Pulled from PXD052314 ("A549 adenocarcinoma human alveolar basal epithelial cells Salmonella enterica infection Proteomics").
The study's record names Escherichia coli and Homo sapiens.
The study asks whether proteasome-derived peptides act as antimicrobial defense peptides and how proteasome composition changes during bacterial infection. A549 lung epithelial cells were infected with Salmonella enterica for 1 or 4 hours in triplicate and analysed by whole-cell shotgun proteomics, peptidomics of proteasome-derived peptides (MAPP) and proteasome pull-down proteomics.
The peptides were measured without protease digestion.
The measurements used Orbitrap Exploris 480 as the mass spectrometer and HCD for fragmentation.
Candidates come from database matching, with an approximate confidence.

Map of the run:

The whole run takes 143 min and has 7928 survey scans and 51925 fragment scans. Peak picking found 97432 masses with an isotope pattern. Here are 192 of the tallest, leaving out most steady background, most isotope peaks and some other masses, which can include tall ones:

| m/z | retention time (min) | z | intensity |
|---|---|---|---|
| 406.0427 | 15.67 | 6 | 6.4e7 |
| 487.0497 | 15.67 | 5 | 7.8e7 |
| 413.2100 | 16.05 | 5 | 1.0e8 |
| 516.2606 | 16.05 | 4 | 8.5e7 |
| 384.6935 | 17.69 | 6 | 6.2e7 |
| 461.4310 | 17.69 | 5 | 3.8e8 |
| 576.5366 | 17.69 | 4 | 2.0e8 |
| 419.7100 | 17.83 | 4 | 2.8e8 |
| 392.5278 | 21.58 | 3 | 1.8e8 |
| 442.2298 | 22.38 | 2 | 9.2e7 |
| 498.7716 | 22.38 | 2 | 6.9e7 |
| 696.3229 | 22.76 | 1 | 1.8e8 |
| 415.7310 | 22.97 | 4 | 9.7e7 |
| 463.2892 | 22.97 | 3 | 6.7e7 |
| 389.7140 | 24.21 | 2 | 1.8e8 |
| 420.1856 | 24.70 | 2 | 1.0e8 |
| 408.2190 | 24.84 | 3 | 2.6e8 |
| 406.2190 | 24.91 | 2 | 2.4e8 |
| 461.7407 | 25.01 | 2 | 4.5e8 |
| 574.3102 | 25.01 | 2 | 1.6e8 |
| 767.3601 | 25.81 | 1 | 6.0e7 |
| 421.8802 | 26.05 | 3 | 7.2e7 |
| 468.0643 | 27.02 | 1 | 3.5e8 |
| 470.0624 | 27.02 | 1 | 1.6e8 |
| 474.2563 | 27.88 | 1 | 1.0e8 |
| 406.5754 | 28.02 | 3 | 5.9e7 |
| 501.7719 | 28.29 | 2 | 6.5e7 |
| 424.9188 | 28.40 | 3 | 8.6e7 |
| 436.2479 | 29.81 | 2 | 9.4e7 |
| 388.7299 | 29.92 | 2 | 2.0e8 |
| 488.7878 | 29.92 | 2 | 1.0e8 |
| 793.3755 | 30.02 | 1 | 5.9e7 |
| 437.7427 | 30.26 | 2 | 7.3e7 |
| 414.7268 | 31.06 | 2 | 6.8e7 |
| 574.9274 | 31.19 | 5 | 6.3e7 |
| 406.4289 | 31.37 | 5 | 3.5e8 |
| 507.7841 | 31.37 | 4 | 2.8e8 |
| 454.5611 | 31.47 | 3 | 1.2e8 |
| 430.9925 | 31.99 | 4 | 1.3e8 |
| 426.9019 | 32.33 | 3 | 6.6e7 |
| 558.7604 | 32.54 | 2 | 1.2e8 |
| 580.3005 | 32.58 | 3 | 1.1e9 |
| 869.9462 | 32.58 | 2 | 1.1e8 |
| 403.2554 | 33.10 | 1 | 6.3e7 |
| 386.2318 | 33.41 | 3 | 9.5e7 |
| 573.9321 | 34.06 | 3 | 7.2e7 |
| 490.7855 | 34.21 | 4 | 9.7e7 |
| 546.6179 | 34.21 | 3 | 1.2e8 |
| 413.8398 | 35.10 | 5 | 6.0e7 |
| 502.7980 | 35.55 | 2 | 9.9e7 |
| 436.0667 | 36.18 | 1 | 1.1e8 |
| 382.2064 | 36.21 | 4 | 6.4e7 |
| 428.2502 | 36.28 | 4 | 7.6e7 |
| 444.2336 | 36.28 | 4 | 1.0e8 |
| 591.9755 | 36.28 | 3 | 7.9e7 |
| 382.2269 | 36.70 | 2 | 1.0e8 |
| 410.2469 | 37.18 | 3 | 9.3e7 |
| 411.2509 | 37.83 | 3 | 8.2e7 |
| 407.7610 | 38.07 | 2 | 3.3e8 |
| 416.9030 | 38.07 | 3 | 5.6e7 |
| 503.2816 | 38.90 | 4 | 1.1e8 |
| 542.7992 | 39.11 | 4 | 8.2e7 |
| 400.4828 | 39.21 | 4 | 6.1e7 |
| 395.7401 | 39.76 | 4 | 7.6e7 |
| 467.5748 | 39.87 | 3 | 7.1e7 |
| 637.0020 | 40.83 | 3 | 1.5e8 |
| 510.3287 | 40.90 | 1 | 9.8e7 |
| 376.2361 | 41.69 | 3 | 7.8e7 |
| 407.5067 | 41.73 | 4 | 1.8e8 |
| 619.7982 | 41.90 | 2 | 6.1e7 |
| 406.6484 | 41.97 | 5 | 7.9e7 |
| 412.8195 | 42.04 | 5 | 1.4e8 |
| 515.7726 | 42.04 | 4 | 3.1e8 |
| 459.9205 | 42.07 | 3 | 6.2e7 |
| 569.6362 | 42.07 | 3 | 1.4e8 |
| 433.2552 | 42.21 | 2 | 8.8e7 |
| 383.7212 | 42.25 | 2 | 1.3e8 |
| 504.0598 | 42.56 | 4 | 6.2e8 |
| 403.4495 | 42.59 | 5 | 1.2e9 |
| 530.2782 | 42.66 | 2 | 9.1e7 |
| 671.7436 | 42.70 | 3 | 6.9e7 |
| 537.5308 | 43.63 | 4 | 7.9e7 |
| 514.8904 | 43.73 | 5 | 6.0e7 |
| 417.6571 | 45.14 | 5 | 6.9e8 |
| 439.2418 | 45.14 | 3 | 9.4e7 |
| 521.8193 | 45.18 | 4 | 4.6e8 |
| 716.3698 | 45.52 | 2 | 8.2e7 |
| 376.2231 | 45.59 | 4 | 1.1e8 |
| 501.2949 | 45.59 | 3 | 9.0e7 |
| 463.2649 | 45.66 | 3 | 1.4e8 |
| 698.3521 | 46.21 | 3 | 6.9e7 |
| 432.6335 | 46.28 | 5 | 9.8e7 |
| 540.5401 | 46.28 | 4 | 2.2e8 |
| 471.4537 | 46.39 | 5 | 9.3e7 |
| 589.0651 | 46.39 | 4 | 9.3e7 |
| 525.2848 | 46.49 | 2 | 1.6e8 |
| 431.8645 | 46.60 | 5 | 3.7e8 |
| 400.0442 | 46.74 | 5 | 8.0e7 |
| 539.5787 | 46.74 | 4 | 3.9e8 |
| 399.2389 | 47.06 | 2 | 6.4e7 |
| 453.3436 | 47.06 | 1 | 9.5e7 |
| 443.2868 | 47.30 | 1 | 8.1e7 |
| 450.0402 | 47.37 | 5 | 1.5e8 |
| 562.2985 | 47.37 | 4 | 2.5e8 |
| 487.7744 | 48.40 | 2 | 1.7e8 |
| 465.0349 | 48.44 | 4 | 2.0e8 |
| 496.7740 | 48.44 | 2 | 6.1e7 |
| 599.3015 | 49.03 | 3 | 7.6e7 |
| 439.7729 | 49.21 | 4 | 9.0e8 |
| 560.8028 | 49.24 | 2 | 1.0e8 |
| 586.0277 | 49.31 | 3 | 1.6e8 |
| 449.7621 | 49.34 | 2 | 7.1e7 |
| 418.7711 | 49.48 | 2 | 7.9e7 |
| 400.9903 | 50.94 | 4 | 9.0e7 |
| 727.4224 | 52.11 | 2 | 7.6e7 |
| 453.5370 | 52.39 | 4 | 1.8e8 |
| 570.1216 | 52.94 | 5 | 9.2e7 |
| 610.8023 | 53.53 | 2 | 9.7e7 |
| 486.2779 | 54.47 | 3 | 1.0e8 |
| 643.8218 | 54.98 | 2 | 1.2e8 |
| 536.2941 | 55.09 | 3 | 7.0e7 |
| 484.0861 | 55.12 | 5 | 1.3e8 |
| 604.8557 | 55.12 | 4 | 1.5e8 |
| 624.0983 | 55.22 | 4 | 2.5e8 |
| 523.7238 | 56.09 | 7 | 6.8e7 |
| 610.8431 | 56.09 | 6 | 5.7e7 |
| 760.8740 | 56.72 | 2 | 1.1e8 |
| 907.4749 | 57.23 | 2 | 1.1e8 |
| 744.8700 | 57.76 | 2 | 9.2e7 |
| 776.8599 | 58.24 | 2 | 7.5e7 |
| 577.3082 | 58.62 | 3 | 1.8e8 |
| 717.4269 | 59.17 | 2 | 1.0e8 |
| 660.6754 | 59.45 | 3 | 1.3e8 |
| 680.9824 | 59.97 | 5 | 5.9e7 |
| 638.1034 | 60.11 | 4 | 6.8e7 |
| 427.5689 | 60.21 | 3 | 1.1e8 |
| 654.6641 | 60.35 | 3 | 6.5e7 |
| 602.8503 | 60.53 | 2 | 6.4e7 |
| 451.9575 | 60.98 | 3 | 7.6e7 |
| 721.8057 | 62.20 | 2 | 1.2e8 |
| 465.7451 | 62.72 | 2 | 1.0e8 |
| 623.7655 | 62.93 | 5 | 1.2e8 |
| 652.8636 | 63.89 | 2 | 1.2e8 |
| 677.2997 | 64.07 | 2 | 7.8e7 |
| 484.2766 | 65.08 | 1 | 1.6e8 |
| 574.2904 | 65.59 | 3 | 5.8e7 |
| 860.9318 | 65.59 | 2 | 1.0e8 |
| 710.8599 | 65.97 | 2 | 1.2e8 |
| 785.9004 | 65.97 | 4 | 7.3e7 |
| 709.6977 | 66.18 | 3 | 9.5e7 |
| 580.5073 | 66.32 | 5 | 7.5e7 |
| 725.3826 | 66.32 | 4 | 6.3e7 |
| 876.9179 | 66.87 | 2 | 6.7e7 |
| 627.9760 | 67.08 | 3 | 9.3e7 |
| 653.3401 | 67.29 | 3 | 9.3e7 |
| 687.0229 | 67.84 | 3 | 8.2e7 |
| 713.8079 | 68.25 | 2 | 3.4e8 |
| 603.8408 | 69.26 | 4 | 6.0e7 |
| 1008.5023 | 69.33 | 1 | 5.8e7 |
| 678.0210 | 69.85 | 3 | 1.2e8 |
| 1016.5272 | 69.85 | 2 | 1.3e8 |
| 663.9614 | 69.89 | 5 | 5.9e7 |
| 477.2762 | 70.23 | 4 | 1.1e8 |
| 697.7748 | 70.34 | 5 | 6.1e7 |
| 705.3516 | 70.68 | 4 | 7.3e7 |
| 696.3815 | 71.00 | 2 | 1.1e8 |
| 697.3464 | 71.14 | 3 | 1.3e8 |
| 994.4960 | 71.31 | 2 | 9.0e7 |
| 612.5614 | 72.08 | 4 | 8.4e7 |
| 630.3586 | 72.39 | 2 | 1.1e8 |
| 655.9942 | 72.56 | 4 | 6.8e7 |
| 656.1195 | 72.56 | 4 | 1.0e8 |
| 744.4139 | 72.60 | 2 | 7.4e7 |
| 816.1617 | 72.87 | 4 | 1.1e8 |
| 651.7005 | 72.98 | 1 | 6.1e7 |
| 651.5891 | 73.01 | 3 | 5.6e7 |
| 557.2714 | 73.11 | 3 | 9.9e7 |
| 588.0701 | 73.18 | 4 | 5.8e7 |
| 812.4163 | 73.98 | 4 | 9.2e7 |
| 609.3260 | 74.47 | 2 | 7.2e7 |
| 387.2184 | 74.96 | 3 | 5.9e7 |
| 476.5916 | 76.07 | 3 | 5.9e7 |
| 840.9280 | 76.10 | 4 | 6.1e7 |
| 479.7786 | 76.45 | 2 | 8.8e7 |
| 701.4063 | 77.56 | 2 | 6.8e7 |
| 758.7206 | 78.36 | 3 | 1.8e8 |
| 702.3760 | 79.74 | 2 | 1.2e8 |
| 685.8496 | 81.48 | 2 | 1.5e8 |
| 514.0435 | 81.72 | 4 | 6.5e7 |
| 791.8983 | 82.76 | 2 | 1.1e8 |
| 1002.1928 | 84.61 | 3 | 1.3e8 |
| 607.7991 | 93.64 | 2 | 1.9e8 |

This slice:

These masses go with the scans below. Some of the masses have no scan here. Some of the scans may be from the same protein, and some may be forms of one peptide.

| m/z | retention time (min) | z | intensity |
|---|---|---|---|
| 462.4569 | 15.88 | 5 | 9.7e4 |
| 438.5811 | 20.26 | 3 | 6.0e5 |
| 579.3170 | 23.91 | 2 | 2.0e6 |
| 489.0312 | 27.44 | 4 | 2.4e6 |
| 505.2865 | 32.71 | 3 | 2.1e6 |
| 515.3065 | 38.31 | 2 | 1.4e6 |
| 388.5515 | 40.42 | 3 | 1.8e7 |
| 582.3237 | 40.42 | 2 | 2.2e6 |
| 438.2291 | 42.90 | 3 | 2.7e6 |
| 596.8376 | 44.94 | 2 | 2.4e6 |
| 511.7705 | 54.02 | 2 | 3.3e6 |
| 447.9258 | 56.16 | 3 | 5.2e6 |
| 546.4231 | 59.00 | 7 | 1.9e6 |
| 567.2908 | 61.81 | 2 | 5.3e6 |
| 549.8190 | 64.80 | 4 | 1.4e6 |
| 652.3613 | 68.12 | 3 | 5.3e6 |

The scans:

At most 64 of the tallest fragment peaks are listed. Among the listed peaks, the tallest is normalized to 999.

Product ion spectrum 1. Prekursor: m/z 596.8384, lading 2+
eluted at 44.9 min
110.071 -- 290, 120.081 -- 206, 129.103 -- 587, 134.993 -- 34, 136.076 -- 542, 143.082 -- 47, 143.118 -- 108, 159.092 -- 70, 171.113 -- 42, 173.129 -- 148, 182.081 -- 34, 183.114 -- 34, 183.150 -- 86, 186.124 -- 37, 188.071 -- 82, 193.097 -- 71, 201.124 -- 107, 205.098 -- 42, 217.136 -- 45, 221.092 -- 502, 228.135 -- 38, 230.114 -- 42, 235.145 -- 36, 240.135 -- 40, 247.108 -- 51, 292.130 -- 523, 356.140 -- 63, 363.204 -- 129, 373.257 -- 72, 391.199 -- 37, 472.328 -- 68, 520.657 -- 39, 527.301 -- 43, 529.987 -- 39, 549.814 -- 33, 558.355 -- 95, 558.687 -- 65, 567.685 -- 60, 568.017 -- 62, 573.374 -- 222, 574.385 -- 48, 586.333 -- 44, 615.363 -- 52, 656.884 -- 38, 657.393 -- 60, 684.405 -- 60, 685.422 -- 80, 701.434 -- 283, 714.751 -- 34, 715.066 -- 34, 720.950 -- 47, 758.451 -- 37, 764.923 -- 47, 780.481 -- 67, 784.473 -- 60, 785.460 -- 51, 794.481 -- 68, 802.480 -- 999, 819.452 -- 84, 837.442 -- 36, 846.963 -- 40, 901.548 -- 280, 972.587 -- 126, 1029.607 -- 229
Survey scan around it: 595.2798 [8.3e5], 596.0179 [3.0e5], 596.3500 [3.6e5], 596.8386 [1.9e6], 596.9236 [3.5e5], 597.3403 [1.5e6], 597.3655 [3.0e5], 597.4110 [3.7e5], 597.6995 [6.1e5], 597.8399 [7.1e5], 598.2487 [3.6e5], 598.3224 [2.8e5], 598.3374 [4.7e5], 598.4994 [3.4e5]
Peak identities: 136.076 [imm. Y]; 143.118 [internal-AV-CO]; 171.113 [internal-AV]; 173.129 [internal-VT-CO]; 183.114 [internal-VT-H2O]; 193.097 [a2]; 201.124 [internal-VT]; 221.092 [b2]; 228.135 [internal-GAV]; 230.114 [internal-TQ]; 292.130 [b3]; 363.204 [a4]; 373.257 [y3]; 391.199 [b4]; 472.328 [y4]; 573.374 [y5]; 684.405 [y6-NH3]; 701.434 [y6]; 784.473 [y7-H2O]; 785.460 [y7-NH3]; 802.480 [y7]; 901.548 [y8]; 972.587 [y9]; 1029.607 [y10]
First choice: YGAVTQTVRVV
Probability correct: 99%
Other candidates: none
Source protein: Phosphomevalonate kinase (PMVK, Q15126)

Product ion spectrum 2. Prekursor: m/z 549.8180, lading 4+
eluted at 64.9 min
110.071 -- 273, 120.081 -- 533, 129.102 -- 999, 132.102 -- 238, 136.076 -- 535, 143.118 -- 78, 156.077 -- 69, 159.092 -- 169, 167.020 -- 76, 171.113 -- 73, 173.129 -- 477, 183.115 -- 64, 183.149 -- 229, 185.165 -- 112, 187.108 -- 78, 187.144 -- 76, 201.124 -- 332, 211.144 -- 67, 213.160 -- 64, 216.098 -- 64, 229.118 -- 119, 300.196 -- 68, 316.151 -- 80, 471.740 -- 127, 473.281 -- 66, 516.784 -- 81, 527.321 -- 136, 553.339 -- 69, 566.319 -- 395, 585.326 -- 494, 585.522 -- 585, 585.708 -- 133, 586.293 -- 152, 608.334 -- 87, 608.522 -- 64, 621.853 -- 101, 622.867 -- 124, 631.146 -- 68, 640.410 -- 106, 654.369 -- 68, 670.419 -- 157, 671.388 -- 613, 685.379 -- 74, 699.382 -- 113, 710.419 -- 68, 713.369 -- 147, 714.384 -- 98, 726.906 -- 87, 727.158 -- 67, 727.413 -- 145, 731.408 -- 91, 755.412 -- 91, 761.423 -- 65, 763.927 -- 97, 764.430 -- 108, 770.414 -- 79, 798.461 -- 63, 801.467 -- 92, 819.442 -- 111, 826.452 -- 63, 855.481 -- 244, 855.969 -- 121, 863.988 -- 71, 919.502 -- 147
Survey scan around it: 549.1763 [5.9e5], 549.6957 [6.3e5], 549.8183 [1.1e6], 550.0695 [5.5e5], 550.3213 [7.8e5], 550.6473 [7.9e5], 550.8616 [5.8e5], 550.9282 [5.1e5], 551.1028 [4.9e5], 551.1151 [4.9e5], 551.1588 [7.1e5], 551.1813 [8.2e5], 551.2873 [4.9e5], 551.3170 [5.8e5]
Peak identities: 159.092 [imm. W]; 473.281 [y8 2+]; 527.321 [b5]; 566.319 [y9 2+]; 622.867 [y10 2+]; 640.410 [b6]; 671.388 [y11 2+]; 710.419 [b7-NH3]; 726.906 [y12-NH3 2+]; 727.413 [y12-NH3 2+ isotope]; 770.414 [y13-NH3 2+]; 863.988 [y15 2+]; 919.502 [y16-H2O 2+]
First choice: KIVEGISQPIWLVSDTRRV
Probability correct: 90%
Other candidates: none
Source protein: Phosphomevalonate kinase (PMVK, Q15126)

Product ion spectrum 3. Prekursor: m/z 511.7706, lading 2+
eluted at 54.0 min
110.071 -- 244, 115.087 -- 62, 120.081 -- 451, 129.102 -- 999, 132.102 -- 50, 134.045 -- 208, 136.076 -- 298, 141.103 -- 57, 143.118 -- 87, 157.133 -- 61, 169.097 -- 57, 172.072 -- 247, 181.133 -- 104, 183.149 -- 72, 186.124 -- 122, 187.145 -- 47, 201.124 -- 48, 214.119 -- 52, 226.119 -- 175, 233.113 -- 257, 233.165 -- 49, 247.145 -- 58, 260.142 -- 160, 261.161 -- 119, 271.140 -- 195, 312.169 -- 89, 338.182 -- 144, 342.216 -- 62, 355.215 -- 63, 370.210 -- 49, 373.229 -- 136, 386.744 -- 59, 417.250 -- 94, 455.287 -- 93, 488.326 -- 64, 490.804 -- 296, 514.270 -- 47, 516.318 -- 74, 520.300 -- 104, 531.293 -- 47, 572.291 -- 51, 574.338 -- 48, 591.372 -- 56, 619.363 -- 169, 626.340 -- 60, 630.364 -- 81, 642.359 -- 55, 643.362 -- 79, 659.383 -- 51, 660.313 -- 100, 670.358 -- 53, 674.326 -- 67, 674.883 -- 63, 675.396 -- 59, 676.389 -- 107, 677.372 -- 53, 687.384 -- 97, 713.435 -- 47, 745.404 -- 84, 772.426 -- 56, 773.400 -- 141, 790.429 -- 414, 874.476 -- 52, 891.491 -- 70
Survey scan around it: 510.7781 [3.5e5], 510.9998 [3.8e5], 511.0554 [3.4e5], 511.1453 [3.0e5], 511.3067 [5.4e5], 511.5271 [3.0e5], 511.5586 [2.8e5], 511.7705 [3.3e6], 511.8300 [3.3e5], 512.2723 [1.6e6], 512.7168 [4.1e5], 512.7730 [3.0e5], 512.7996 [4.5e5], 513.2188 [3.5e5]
Peak identities: none made
First choice: unknown

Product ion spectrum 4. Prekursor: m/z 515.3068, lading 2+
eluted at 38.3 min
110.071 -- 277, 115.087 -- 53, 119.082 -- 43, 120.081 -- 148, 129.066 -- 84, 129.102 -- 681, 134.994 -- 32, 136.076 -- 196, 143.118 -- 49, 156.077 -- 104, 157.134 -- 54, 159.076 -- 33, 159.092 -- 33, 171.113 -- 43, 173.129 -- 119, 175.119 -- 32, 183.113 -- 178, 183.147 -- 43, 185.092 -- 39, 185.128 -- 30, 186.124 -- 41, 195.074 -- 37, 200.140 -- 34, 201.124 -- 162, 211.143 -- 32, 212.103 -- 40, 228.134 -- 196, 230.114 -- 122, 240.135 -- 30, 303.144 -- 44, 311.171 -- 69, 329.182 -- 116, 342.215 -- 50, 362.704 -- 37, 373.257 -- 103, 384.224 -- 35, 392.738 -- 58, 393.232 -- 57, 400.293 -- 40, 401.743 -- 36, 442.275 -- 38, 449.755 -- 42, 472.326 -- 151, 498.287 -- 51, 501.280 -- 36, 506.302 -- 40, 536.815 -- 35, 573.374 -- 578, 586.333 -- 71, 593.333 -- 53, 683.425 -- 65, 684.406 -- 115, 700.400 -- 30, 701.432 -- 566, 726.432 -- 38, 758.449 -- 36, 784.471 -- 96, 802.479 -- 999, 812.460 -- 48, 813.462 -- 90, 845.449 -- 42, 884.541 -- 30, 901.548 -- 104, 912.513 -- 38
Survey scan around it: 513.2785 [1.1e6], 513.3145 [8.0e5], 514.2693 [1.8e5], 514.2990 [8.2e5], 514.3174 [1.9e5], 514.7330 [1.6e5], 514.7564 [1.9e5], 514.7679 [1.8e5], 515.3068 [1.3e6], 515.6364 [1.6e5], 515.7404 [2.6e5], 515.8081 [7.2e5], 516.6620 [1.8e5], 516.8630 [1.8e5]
Compared with scan 1, the neutral mass is about 163.06 Da lighter. Recurring here: scan 1's y3, y4, y5, y6, y7 and y8. Moved by the same mass: scan 1's b3 to 129.066 (b2 here), b4 to 228.134 (b3 here).
Peak identities: 129.066 [b2]; 143.118 [internal-AV-CO]; 171.113 [internal-AV]; 173.129 [internal-VT-CO]; 183.113 [internal-VT-H2O]; 200.140 [a3]; 201.124 [internal-VT]; 212.103 [internal-TQ-H2O]; 228.134 [b3]; 230.114 [internal-TQ]; 311.171 [b4-H2O]; 329.182 [b4]; 342.215 [y6-H2O 2+]; 373.257 [y3]; 392.738 [y7-H2O 2+]; 393.232 [y7-NH3 2+]; 401.743 [y7 2+]; 442.275 [y8-H2O 2+]; 472.326 [y4]; 506.302 [precursor-H2O 2+]; 573.374 [y5]; 683.425 [y6-H2O]; 684.406 [y6-NH3]; 701.432 [y6]; 784.471 [y7-H2O]; 802.479 [y7]; 813.462 [b8]; 901.548 [y8]
First choice: GAVTQTVRVV
Probability correct: 99%
Other candidates: none
Source protein: Phosphomevalonate kinase (PMVK, Q15126)

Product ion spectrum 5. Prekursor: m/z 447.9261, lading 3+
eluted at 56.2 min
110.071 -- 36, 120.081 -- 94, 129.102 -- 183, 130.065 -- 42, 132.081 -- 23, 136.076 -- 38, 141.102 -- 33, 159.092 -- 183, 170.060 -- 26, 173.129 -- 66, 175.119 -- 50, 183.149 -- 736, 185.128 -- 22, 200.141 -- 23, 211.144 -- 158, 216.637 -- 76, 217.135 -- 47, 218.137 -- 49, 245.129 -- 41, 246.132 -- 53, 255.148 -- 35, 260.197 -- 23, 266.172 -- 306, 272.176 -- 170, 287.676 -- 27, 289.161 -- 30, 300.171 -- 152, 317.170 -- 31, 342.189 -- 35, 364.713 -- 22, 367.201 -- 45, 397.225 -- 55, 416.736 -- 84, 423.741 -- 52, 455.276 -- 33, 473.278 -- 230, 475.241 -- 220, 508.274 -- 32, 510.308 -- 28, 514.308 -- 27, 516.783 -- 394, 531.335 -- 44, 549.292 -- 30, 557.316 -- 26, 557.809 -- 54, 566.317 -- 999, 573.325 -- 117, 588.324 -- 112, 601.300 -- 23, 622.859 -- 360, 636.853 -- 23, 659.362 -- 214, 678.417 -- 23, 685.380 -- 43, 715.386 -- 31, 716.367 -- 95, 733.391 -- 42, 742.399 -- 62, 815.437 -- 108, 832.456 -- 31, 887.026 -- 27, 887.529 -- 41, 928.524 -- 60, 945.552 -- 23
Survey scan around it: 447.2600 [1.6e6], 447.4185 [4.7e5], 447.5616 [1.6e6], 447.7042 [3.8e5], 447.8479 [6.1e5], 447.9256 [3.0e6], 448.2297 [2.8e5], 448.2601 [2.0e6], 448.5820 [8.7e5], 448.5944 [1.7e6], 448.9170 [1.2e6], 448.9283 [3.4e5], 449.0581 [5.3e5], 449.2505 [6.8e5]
Compared with scan 2, the neutral mass is about 854.49 Da lighter. Recurring here: scan 2's y8 2+, y9 2+ and y10 2+.
Peak identities: 159.092 [imm. W]; 183.149 [a2]; 211.144 [b2]; 266.172 [y4 2+]; 272.176 [internal-IW-CO]; 300.171 [internal-IW]; 367.201 [y6 2+]; 397.225 [b3]; 416.736 [y7 2+]; 473.278 [y8 2+]; 510.308 [b4]; 514.308 [y4-NH3]; 531.335 [y4]; 557.316 [y9-H2O 2+]; 557.809 [y9-NH3 2+]; 566.317 [y9 2+]; 622.859 [y10 2+]; 715.386 [y6-H2O]; 716.367 [y6-NH3]; 733.391 [y6]; 815.437 [y7-NH3]; 832.456 [y7]; 928.524 [y8-NH3]; 945.552 [y8]
First choice: PIWLVSDTRRV
Probability correct: 99%
Other candidates: none
Source protein: Phosphomevalonate kinase (PMVK, Q15126)

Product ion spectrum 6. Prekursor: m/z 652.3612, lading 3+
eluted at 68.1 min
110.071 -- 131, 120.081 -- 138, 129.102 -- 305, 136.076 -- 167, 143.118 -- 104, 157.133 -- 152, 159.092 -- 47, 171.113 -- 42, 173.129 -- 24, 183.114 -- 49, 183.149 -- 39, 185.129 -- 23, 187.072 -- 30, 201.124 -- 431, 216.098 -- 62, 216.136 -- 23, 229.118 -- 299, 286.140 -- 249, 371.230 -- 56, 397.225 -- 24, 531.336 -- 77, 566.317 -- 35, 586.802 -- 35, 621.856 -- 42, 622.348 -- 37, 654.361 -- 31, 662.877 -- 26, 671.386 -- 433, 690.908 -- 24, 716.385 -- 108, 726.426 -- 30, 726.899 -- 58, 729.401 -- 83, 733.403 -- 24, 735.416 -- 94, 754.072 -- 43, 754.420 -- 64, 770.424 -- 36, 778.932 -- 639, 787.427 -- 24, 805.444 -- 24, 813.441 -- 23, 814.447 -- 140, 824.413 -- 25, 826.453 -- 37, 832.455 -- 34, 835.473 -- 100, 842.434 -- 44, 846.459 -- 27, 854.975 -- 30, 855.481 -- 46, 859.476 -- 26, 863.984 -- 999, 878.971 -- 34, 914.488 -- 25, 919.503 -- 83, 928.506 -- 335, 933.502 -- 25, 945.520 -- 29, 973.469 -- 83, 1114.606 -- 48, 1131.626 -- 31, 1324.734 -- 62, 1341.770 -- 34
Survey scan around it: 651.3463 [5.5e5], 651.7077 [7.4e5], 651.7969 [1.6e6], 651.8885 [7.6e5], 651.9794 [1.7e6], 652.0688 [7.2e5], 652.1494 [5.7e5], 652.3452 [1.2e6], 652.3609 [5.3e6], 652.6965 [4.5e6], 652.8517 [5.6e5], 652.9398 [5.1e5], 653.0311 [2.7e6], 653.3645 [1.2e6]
Compared with scan 2, the neutral mass is about 241.18 Da lighter. Recurring here: scan 2's y9 2+, y11 2+ and y15 2+. Moved by the same mass: scan 2's b5 to 286.140 (b3 here).
Peak identities: 143.118 [internal-GI-CO]; 159.092 [imm. W]; 171.113 [internal-GI]; 187.072 [internal-EG]; 201.124 [a2]; 216.098 [internal-SQ]; 229.118 [b2]; 286.140 [b3]; 397.225 [internal-PIW]; 531.336 [y4]; 566.317 [y9 2+]; 662.877 [y11-NH3 2+]; 671.386 [y11 2+]; 726.899 [y12-NH3 2+]; 733.403 [y6]; 735.416 [y12 2+]; 770.424 [y13-NH3 2+]; 778.932 [y13 2+]; 814.447 [y7-H2O]; 835.473 [y14 2+]; 854.975 [y15-H2O 2+]; 855.481 [y15-H2O 2+ isotope]; 863.984 [y15 2+]; 919.503 [b16 2+]; 928.506 [y16 2+]; 1114.606 [y9-NH3]; 1131.626 [y9]; 1324.734 [y11-NH3]; 1341.770 [y11]
First choice: VEGISQPIWLVSDTRRV
Probability correct: 99%
Other candidates: none
Source protein: Phosphomevalonate kinase (PMVK, Q15126)

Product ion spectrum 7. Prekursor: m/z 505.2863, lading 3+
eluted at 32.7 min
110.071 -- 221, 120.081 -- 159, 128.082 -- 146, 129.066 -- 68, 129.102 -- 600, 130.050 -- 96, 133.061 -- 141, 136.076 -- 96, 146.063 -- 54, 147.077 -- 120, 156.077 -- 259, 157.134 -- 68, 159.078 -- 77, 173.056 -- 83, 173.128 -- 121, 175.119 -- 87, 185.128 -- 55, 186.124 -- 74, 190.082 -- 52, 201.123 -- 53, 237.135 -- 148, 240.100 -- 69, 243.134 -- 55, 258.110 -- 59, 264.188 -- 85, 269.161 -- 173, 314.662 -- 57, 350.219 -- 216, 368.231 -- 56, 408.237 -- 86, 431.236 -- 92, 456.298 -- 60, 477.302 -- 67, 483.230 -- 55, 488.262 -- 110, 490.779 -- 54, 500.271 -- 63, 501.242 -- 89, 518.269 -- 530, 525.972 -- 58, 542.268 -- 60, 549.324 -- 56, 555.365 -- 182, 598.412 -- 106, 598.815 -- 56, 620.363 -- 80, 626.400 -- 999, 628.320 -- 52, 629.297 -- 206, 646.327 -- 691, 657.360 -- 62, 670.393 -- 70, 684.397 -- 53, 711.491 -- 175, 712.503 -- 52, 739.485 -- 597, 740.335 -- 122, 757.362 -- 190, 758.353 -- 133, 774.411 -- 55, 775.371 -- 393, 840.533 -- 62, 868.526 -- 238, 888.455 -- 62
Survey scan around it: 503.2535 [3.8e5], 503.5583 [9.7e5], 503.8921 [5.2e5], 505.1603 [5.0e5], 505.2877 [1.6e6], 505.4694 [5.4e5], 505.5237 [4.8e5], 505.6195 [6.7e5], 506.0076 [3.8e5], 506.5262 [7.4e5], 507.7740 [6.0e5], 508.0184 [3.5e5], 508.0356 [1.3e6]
Peak identities: 129.066 [y1-H2O]; 130.050 [y1-NH3]; 147.077 [y1]; 157.134 [internal-AL-CO]; 173.128 [a2]; 185.128 [internal-AL]; 201.123 [b2]; 243.134 [internal-LE]; 258.110 [y2-NH3]; 314.662 [y5-H2O 2+]; 431.236 [y3]; 456.298 [b4]; 501.242 [y4-NH3]; 518.269 [y4]; 555.365 [b5]; 620.363 [b11 2+]; 626.400 [b6]; 628.320 [y5-H2O]; 629.297 [y5-NH3]; 646.327 [y5]; 684.397 [b12 2+]; 711.491 [a7]; 739.485 [b7]; 757.362 [y6-H2O]; 775.371 [y6]; 840.533 [a8]; 868.526 [b8]; 888.455 [y7]
First choice: TVRVVALEQSRQQ
Probability correct: 99%
Other candidates: none
Source protein: Phosphomevalonate kinase (PMVK, Q15126)

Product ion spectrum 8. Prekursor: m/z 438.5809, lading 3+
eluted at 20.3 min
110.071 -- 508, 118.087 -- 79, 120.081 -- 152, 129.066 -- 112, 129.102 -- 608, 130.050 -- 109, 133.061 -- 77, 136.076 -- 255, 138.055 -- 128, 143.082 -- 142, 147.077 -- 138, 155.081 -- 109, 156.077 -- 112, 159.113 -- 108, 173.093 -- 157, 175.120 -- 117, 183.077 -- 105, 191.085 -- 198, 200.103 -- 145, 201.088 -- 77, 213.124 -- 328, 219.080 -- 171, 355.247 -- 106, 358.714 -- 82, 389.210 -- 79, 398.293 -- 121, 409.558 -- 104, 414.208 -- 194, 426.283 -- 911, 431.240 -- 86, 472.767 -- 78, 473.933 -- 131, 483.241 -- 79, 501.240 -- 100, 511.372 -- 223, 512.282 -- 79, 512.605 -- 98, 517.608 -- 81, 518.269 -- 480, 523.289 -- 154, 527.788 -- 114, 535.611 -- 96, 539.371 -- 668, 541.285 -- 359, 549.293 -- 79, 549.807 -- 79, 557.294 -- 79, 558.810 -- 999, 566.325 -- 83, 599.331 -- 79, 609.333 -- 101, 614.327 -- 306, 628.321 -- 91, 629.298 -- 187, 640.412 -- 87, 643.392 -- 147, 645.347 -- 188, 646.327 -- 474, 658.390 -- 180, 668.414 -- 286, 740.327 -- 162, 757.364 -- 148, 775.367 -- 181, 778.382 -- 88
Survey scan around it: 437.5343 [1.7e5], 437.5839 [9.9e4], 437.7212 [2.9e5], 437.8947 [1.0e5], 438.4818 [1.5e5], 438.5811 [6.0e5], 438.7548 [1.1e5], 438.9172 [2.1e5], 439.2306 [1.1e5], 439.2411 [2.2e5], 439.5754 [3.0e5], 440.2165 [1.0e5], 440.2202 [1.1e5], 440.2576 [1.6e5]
Compared with scan 7, the neutral mass is about 200.12 Da lighter. The peaks in common include that scan's y1, y3, y4, y5 and y6. Shifted by that mass: that scan's b5 to 355.247 (b3 here), b6 to 426.283 (b4 here), b7 to 539.371 (b5 here), b8 to 668.414 (b6 here).
Peak identities: 120.081 [b2-NH3 2+]; 129.066 [y1-H2O]; 130.050 [y1-NH3]; 147.077 [y1]; 355.247 [b3]; 414.208 [y3-NH3]; 426.283 [b4]; 431.240 [y3]; 501.240 [y4-NH3]; 511.372 [a5]; 518.269 [y4]; 539.371 [b5]; 628.321 [y5-H2O]; 629.298 [y5-NH3]; 640.412 [a6]; 646.327 [y5]; 668.414 [b6]; 757.364 [y6-H2O]; 775.367 [y6]
First choice: RVVALEQSRQQ
Probability correct: 99%
Other candidates: none
Source protein: Phosphomevalonate kinase (PMVK, Q15126)

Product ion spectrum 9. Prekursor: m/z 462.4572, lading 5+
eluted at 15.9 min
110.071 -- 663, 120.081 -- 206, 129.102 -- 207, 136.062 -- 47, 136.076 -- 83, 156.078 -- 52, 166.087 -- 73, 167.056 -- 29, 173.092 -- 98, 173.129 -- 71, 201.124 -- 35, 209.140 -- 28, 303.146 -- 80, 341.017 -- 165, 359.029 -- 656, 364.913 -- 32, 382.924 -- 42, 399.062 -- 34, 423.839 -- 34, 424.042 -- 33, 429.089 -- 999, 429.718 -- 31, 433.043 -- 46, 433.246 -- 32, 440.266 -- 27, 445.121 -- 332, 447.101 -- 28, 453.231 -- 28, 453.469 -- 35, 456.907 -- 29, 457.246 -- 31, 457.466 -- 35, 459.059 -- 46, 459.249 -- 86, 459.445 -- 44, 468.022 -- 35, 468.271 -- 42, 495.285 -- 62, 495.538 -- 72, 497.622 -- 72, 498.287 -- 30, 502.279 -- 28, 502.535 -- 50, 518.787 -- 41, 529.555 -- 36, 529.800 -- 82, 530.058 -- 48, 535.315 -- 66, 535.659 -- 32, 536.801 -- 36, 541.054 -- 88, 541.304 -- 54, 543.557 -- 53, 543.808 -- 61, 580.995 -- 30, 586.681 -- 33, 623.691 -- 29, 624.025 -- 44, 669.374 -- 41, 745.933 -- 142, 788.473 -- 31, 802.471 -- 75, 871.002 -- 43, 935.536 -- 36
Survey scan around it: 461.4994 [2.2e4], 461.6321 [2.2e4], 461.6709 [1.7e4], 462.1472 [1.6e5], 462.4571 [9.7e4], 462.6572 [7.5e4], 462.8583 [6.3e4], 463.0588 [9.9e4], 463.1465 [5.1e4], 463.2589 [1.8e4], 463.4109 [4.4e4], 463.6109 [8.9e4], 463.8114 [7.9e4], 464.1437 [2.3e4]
Peak identities: 110.071 [imm. H]; 120.081 [imm. F]; 166.087 [y1]; 209.140 [a2]; 303.146 [y2]; 440.266 [b11 3+]; 459.059 [precursor-NH3 5+]; 497.622 [b13 3+]; 535.315 [b14 3+]; 580.995 [b15 3+]; 623.691 [b16 3+]; 624.025 [b16 3+ isotope]; 669.374 [b17 3+]; 745.933 [b13 2+]; 802.471 [b14 2+]; 871.002 [b15 2+]
First choice: HVKRLEKRPSSTALHQHHF
Probability correct: 75%
Other candidates: none
Source protein: LIM domain-containing protein 1 (LIMD1, Q9UGP4), if the peptide is right

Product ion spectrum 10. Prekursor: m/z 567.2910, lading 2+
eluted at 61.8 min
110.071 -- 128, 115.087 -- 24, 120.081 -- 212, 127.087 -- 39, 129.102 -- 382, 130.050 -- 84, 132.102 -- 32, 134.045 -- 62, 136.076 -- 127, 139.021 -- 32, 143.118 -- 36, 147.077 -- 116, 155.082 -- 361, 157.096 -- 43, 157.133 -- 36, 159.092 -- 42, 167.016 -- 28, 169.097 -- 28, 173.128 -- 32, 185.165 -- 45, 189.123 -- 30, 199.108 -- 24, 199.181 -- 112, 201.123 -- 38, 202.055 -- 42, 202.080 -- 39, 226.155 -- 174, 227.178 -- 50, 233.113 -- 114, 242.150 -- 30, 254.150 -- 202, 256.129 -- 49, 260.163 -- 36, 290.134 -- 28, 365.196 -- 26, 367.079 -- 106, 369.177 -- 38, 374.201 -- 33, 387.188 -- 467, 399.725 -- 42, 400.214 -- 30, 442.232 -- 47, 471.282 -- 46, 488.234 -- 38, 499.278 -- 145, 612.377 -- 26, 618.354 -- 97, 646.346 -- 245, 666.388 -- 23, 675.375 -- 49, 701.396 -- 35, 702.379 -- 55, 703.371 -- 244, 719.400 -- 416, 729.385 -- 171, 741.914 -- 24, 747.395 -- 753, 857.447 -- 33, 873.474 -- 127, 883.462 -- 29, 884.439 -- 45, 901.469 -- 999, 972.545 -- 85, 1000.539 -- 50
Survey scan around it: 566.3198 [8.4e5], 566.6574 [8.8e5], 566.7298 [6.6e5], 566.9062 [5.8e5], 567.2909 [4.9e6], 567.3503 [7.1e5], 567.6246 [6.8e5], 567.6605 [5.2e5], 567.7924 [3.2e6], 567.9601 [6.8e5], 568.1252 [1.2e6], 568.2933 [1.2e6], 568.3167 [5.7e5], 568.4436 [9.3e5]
Peak identities: 120.081 [imm. F]; 127.087 [internal-PG-CO]; 129.102 [internal-GV-CO]; 134.045 [y1]; 155.082 [internal-PG]; 157.096 [internal-GV]; 159.092 [imm. W]; 199.108 [internal-TP]; 233.113 [y2]; 254.150 [internal-PGV]; 256.129 [internal-TPG]; 290.134 [y3]; 365.196 [b6-H2O 2+]; 369.177 [y4-H2O]; 374.201 [b6 2+]; 387.188 [y4]; 400.214 [b3]; 442.232 [b8-H2O 2+]; 471.282 [a4]; 488.234 [y5]; 499.278 [b4]; 618.354 [a5]; 646.346 [b5]; 719.400 [a6]; 729.385 [b6-H2O]; 747.395 [b6]; 873.474 [a8]; 883.462 [b8-H2O]; 884.439 [b8-NH3]; 901.469 [b8]; 972.545 [a9]; 1000.539 [b9]
First choice: RGWVFTPGVD
Probability correct: 99%
Other candidates: none
Source protein: Phosphomevalonate kinase (PMVK, Q15126)

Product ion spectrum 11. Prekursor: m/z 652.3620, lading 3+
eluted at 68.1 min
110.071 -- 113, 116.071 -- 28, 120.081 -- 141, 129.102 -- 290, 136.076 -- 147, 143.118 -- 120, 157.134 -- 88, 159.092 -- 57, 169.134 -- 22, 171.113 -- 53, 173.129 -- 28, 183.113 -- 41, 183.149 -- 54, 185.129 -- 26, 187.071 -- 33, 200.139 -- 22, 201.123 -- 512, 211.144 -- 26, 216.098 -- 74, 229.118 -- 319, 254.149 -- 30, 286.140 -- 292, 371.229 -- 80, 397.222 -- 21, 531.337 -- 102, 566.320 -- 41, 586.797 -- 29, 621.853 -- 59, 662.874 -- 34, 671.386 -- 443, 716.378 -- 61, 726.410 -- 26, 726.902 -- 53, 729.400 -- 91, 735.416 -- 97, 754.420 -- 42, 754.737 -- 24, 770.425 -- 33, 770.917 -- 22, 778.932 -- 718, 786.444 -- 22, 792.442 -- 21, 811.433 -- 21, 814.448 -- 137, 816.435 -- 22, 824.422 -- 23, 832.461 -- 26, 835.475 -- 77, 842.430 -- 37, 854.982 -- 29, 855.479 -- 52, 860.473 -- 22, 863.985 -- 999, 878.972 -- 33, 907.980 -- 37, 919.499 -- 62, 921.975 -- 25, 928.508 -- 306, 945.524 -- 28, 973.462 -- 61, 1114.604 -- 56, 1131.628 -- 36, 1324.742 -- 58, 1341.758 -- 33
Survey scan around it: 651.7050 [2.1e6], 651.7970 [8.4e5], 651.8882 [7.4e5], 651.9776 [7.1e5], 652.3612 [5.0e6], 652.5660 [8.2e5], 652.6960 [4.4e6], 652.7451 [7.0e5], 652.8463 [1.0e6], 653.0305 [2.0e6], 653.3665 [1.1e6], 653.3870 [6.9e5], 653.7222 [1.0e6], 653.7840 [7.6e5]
The same precursor as scan 6 and at about the same time. The peaks in common include that scan's y9 2+, y11, y11 2+, y12 2+, y13 2+, y14 2+, y15 2+ and y16 2+.
Peak identities: 143.118 [internal-GI-CO]; 159.092 [imm. W]; 171.113 [internal-GI]; 183.149 [internal-PI-CO]; 187.071 [internal-EG]; 201.123 [a2]; 211.144 [internal-PI]; 216.098 [internal-SQ]; 229.118 [b2]; 286.140 [b3]; 397.222 [internal-PIW]; 531.337 [y4]; 566.320 [y9 2+]; 662.874 [y11-NH3 2+]; 671.386 [y11 2+]; 726.410 [y12-H2O 2+]; 726.902 [y12-NH3 2+]; 735.416 [y12 2+]; 770.425 [y13-NH3 2+]; 778.932 [y13 2+]; 814.448 [y7-H2O]; 832.461 [y7]; 835.475 [y14 2+]; 854.982 [y15-H2O 2+]; 855.479 [y15-NH3 2+]; 863.985 [y15 2+]; 919.499 [b16 2+]; 928.508 [y16 2+]; 1114.604 [y9-NH3]; 1131.628 [y9]; 1324.742 [y11-NH3]; 1341.758 [y11]
First choice: VEGISQPIWLVSDTRRV
Probability correct: 99%
Other candidates: none
Source protein: Phosphomevalonate kinase (PMVK, Q15126)

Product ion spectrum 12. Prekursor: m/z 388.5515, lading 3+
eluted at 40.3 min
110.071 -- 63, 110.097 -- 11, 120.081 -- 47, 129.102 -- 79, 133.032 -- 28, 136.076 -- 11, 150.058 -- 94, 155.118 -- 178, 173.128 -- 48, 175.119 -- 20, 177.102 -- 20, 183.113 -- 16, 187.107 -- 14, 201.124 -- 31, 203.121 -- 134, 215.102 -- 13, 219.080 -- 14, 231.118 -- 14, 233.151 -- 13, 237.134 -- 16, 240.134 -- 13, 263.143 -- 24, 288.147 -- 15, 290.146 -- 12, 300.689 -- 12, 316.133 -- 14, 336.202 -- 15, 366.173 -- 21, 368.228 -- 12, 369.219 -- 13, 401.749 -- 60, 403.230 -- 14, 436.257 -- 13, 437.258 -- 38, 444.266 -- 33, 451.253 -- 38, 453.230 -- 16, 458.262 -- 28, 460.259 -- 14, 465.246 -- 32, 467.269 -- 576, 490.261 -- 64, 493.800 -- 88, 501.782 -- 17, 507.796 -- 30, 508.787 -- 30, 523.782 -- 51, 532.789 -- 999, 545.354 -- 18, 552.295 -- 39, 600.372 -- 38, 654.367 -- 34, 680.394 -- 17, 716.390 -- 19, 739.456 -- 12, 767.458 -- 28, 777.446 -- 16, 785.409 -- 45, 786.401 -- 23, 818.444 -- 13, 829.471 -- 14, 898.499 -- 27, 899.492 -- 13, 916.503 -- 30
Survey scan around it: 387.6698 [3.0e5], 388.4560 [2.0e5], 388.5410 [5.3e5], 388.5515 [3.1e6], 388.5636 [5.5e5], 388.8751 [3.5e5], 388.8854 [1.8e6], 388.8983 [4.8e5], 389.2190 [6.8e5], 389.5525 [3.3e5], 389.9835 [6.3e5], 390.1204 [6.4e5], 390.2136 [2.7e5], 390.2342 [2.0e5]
Peak identities: 150.058 [y1]; 173.128 [internal-SI-CO]; 183.113 [internal-SI-H2O]; 201.124 [internal-SI]; 203.121 [a2]; 219.080 [internal-MS]; 231.118 [b2]; 263.143 [y2]; 451.253 [b8 2+]; 458.262 [y8-H2O 2+]; 467.269 [y8 2+]; 507.796 [b9 2+]; 523.782 [y9-H2O 2+]; 532.789 [y9 2+]; 716.390 [y6-NH3]; 829.471 [y7-NH3]; 916.503 [y8-NH3]
First choice: VMSIRRSALM
Probability correct: 90%
Other candidates: none
Source protein: Replication protein A 70 kDa DNA-binding subunit (RPA1, P27694)

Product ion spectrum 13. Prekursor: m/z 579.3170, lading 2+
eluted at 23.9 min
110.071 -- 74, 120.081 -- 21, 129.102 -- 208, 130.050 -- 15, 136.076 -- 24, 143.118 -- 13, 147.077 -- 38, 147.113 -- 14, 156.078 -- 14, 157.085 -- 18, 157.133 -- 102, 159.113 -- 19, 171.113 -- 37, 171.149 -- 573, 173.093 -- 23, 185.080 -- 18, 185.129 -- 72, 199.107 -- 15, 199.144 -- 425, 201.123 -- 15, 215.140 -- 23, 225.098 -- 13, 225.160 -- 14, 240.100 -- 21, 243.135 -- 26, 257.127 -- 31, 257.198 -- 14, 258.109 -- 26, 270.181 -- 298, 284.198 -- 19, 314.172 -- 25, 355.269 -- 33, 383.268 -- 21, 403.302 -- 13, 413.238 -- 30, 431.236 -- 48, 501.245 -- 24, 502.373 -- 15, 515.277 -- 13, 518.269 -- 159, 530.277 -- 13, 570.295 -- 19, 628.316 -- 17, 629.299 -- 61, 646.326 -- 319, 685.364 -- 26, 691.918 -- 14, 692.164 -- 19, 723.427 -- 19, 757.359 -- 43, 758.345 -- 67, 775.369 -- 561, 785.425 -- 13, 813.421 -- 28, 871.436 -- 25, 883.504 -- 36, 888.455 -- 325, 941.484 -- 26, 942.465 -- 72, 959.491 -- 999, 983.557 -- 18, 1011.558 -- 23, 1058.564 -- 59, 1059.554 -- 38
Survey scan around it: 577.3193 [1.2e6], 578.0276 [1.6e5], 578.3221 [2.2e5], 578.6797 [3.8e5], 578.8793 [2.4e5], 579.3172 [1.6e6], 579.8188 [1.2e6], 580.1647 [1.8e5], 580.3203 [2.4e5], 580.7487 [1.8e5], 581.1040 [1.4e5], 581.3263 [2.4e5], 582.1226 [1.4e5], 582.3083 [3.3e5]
Against scan 8, the neutral mass is about 156.10 Da lighter. Recurring here: that scan's y1, y3, y4, y5 and y6. Shifted by that mass: scan 8's b3 to 199.144 (b2 here), b4 to 270.181 (b3 here), b5 to 383.268 (b4 here).
Peak identities: 130.050 [y1-NH3]; 143.118 [internal-VA-CO]; 147.077 [y1]; 157.133 [internal-AL-CO]; 171.113 [internal-VA]; 171.149 [a2]; 185.129 [internal-AL]; 199.144 [b2]; 215.140 [internal-LE-CO]; 243.135 [internal-LE]; 257.127 [y2-H2O]; 258.109 [y2-NH3]; 270.181 [b3]; 284.198 [internal-VAL]; 314.172 [internal-ALE]; 355.269 [a4]; 383.268 [b4]; 413.238 [internal-VALE]; 431.236 [y3]; 501.245 [y4-NH3]; 518.269 [y4]; 628.316 [y5-H2O]; 629.299 [y5-NH3]; 646.326 [y5]; 757.359 [y6-H2O]; 758.345 [y6-NH3]; 775.369 [y6]; 871.436 [y7-NH3]; 883.504 [b8]; 888.455 [y7]; 941.484 [y8-H2O]; 942.465 [y8-NH3]; 959.491 [y8]; 1011.558 [b9]; 1058.564 [y9]
First choice: VVALEQSRQQ
Probability correct: 99%
Other candidates: none
Source protein: Phosphomevalonate kinase (PMVK, Q15126)

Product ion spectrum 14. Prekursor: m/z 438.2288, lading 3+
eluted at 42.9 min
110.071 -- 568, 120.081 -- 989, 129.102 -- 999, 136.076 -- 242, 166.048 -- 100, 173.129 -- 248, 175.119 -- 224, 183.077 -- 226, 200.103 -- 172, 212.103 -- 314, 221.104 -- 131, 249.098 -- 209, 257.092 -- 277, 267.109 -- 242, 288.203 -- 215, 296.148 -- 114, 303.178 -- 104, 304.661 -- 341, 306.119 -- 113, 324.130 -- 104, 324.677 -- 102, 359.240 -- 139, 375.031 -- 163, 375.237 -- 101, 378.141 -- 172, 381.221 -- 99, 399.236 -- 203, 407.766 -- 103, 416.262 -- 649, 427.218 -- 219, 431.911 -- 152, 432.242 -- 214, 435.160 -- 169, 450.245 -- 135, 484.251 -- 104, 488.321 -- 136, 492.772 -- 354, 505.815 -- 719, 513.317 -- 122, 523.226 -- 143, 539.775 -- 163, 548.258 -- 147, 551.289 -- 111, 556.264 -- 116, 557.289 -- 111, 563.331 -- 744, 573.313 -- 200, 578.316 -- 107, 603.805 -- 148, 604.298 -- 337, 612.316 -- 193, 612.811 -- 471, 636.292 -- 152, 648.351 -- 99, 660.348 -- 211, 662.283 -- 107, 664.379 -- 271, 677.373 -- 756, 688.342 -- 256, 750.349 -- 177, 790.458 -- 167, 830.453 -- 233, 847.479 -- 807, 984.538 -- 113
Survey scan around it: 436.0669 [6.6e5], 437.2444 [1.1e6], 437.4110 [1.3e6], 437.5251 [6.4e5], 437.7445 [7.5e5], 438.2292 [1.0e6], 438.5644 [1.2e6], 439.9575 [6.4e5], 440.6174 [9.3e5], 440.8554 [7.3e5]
Peak identities: 110.071 [imm. H]; 120.081 [imm. F]; 183.077 [b2-NH3]; 200.103 [b2]; 249.098 [internal-EH-H2O]; 267.109 [internal-EH]; 288.203 [y2]; 306.119 [internal-EHG-H2O]; 324.130 [internal-EHG]; 399.236 [y3-NH3]; 416.262 [y3]; 492.772 [y8 2+]; 523.226 [b5]; 557.289 [y9 2+]; 563.331 [y4]; 612.316 [y10-H2O 2+]; 612.811 [y10-NH3 2+]; 660.348 [y5-NH3]; 677.373 [y5]; 750.349 [b7]; 790.458 [y6]; 830.453 [y7-NH3]; 847.479 [y7]; 984.538 [y8]
First choice: AQEHGLNFQRL
Probability correct: 99%
Other candidates: none
Source protein: Phosphomevalonate kinase (PMVK, Q15126)

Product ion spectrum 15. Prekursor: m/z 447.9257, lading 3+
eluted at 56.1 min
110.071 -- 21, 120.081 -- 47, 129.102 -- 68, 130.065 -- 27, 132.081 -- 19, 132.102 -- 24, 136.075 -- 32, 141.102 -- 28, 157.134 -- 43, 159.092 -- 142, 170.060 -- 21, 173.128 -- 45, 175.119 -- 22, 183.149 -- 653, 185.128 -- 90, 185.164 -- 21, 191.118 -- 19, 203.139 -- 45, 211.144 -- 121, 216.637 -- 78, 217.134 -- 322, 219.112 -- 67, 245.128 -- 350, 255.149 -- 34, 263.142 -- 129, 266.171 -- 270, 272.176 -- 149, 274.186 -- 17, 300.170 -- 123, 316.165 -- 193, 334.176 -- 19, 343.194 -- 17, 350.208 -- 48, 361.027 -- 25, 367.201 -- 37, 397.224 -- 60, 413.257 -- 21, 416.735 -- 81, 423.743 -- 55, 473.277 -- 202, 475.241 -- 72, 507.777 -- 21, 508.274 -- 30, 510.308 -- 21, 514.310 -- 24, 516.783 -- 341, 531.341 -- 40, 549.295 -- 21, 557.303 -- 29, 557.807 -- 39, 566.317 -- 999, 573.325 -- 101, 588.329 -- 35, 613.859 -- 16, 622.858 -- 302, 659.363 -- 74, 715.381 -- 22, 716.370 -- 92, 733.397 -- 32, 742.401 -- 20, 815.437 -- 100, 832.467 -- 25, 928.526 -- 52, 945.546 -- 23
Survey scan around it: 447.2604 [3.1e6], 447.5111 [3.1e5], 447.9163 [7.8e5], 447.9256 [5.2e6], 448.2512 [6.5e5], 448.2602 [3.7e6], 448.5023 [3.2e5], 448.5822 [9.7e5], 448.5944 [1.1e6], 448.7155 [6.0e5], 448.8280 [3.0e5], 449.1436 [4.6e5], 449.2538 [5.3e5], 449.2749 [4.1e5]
The same precursor as scan 5 and at about the same time. The peaks in common include that scan's y6, y6 2+, y7, y7 2+, y8, y8 2+, y9 2+ and y10 2+.
Peak identities: 159.092 [imm. W]; 183.149 [a2]; 211.144 [b2]; 266.171 [y4 2+]; 272.176 [internal-IW-CO]; 274.186 [y2]; 300.170 [internal-IW]; 367.201 [y6 2+]; 397.224 [b3]; 413.257 [y3-NH3]; 416.735 [y7 2+]; 473.277 [y8 2+]; 510.308 [b4]; 514.310 [y4-NH3]; 531.341 [y4]; 557.807 [y9-NH3 2+]; 566.317 [y9 2+]; 613.859 [y10-H2O 2+]; 622.858 [y10 2+]; 715.381 [y6-H2O]; 716.370 [y6-NH3]; 733.397 [y6]; 815.437 [y7-NH3]; 832.467 [y7]; 928.526 [y8-NH3]; 945.546 [y8]
First choice: PIWLVSDTRRV
Probability correct: 99%
Other candidates: none
Source protein: Phosphomevalonate kinase (PMVK, Q15126)

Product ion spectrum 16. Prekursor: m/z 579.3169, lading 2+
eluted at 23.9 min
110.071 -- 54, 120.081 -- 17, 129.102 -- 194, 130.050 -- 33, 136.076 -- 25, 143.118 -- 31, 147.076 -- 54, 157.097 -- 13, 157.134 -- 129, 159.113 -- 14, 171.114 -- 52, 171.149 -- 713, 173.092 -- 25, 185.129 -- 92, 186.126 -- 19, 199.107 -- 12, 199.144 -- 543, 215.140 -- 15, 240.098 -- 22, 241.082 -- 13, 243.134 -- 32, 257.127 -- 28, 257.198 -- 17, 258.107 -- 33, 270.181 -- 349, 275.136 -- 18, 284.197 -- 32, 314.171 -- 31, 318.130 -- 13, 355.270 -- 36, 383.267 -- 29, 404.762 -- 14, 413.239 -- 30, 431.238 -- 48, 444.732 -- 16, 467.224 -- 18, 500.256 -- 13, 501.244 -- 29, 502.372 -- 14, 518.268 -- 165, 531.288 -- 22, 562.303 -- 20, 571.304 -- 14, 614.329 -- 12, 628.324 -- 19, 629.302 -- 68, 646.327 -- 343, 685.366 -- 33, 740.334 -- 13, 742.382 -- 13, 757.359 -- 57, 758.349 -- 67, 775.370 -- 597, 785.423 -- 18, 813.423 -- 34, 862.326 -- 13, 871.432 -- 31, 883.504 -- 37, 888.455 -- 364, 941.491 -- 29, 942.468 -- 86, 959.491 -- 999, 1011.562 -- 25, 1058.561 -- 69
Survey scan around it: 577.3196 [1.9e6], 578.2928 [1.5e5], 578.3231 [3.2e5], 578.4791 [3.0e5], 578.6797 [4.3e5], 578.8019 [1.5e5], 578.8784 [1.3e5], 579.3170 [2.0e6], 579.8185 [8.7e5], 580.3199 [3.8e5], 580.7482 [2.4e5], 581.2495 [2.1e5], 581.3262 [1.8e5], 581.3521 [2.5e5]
Same precursor as scan 13 and at about the same time. Shared peaks include that scan's y1, y3, y4, y5, y6, y7, y8 and y9.
Peak identities: 130.050 [y1-NH3]; 143.118 [internal-VA-CO]; 147.076 [y1]; 157.134 [internal-AL-CO]; 171.114 [internal-VA]; 171.149 [a2]; 185.129 [internal-AL]; 199.144 [b2]; 215.140 [internal-LE-CO]; 243.134 [internal-LE]; 257.127 [y2-H2O]; 258.107 [y2-NH3]; 270.181 [b3]; 275.136 [y2]; 284.197 [internal-VAL]; 314.171 [internal-ALE]; 355.270 [a4]; 383.267 [b4]; 413.239 [internal-VALE]; 431.238 [y3]; 444.732 [y7 2+]; 500.256 [y4-H2O]; 501.244 [y4-NH3]; 518.268 [y4]; 629.302 [y5-NH3]; 646.327 [y5]; 757.359 [y6-H2O]; 758.349 [y6-NH3]; 775.370 [y6]; 871.432 [y7-NH3]; 883.504 [b8]; 888.455 [y7]; 942.468 [y8-NH3]; 959.491 [y8]; 1011.562 [b9]; 1058.561 [y9]
First choice: VVALEQSRQQ
Probability correct: 99%
Other candidates: none
Source protein: Phosphomevalonate kinase (PMVK, Q15126)

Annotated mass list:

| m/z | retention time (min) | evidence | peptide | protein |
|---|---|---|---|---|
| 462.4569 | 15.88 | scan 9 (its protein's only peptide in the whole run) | HVKRLEKRPSSTALHQHHF (uncertain) | LIMD1, if the peptide is right (rests on one peptide) |
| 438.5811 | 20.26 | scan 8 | RVVALEQSRQQ | PMVK |
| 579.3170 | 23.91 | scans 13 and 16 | VVALEQSRQQ | PMVK |
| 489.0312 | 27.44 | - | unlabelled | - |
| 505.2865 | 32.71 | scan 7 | TVRVVALEQSRQQ | PMVK |
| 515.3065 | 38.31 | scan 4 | GAVTQTVRVV | PMVK |
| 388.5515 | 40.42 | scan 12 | VMSIRRSALM | RPA1 |
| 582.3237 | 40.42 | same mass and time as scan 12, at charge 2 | VMSIRRSALM | RPA1 |
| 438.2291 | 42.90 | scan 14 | AQEHGLNFQRL | PMVK |
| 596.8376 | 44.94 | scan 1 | YGAVTQTVRVV | PMVK |
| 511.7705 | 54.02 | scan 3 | unlabelled | - |
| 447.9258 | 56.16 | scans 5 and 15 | PIWLVSDTRRV | PMVK |
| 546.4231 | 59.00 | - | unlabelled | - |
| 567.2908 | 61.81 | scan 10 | RGWVFTPGVD | PMVK |
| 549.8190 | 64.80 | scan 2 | KIVEGISQPIWLVSDTRRV | PMVK |
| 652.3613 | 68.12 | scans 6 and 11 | VEGISQPIWLVSDTRRV | PMVK |

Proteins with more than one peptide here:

- Scans 1, 2, 4, 5, 6, 7, 8, 10, 11, 13, 14, 15 and 16: 10 peptides of Phosphomevalonate kinase (PMVK, Q15126). These scans cover residues 52-62, 94-112 and 122-150 of its 192 residues.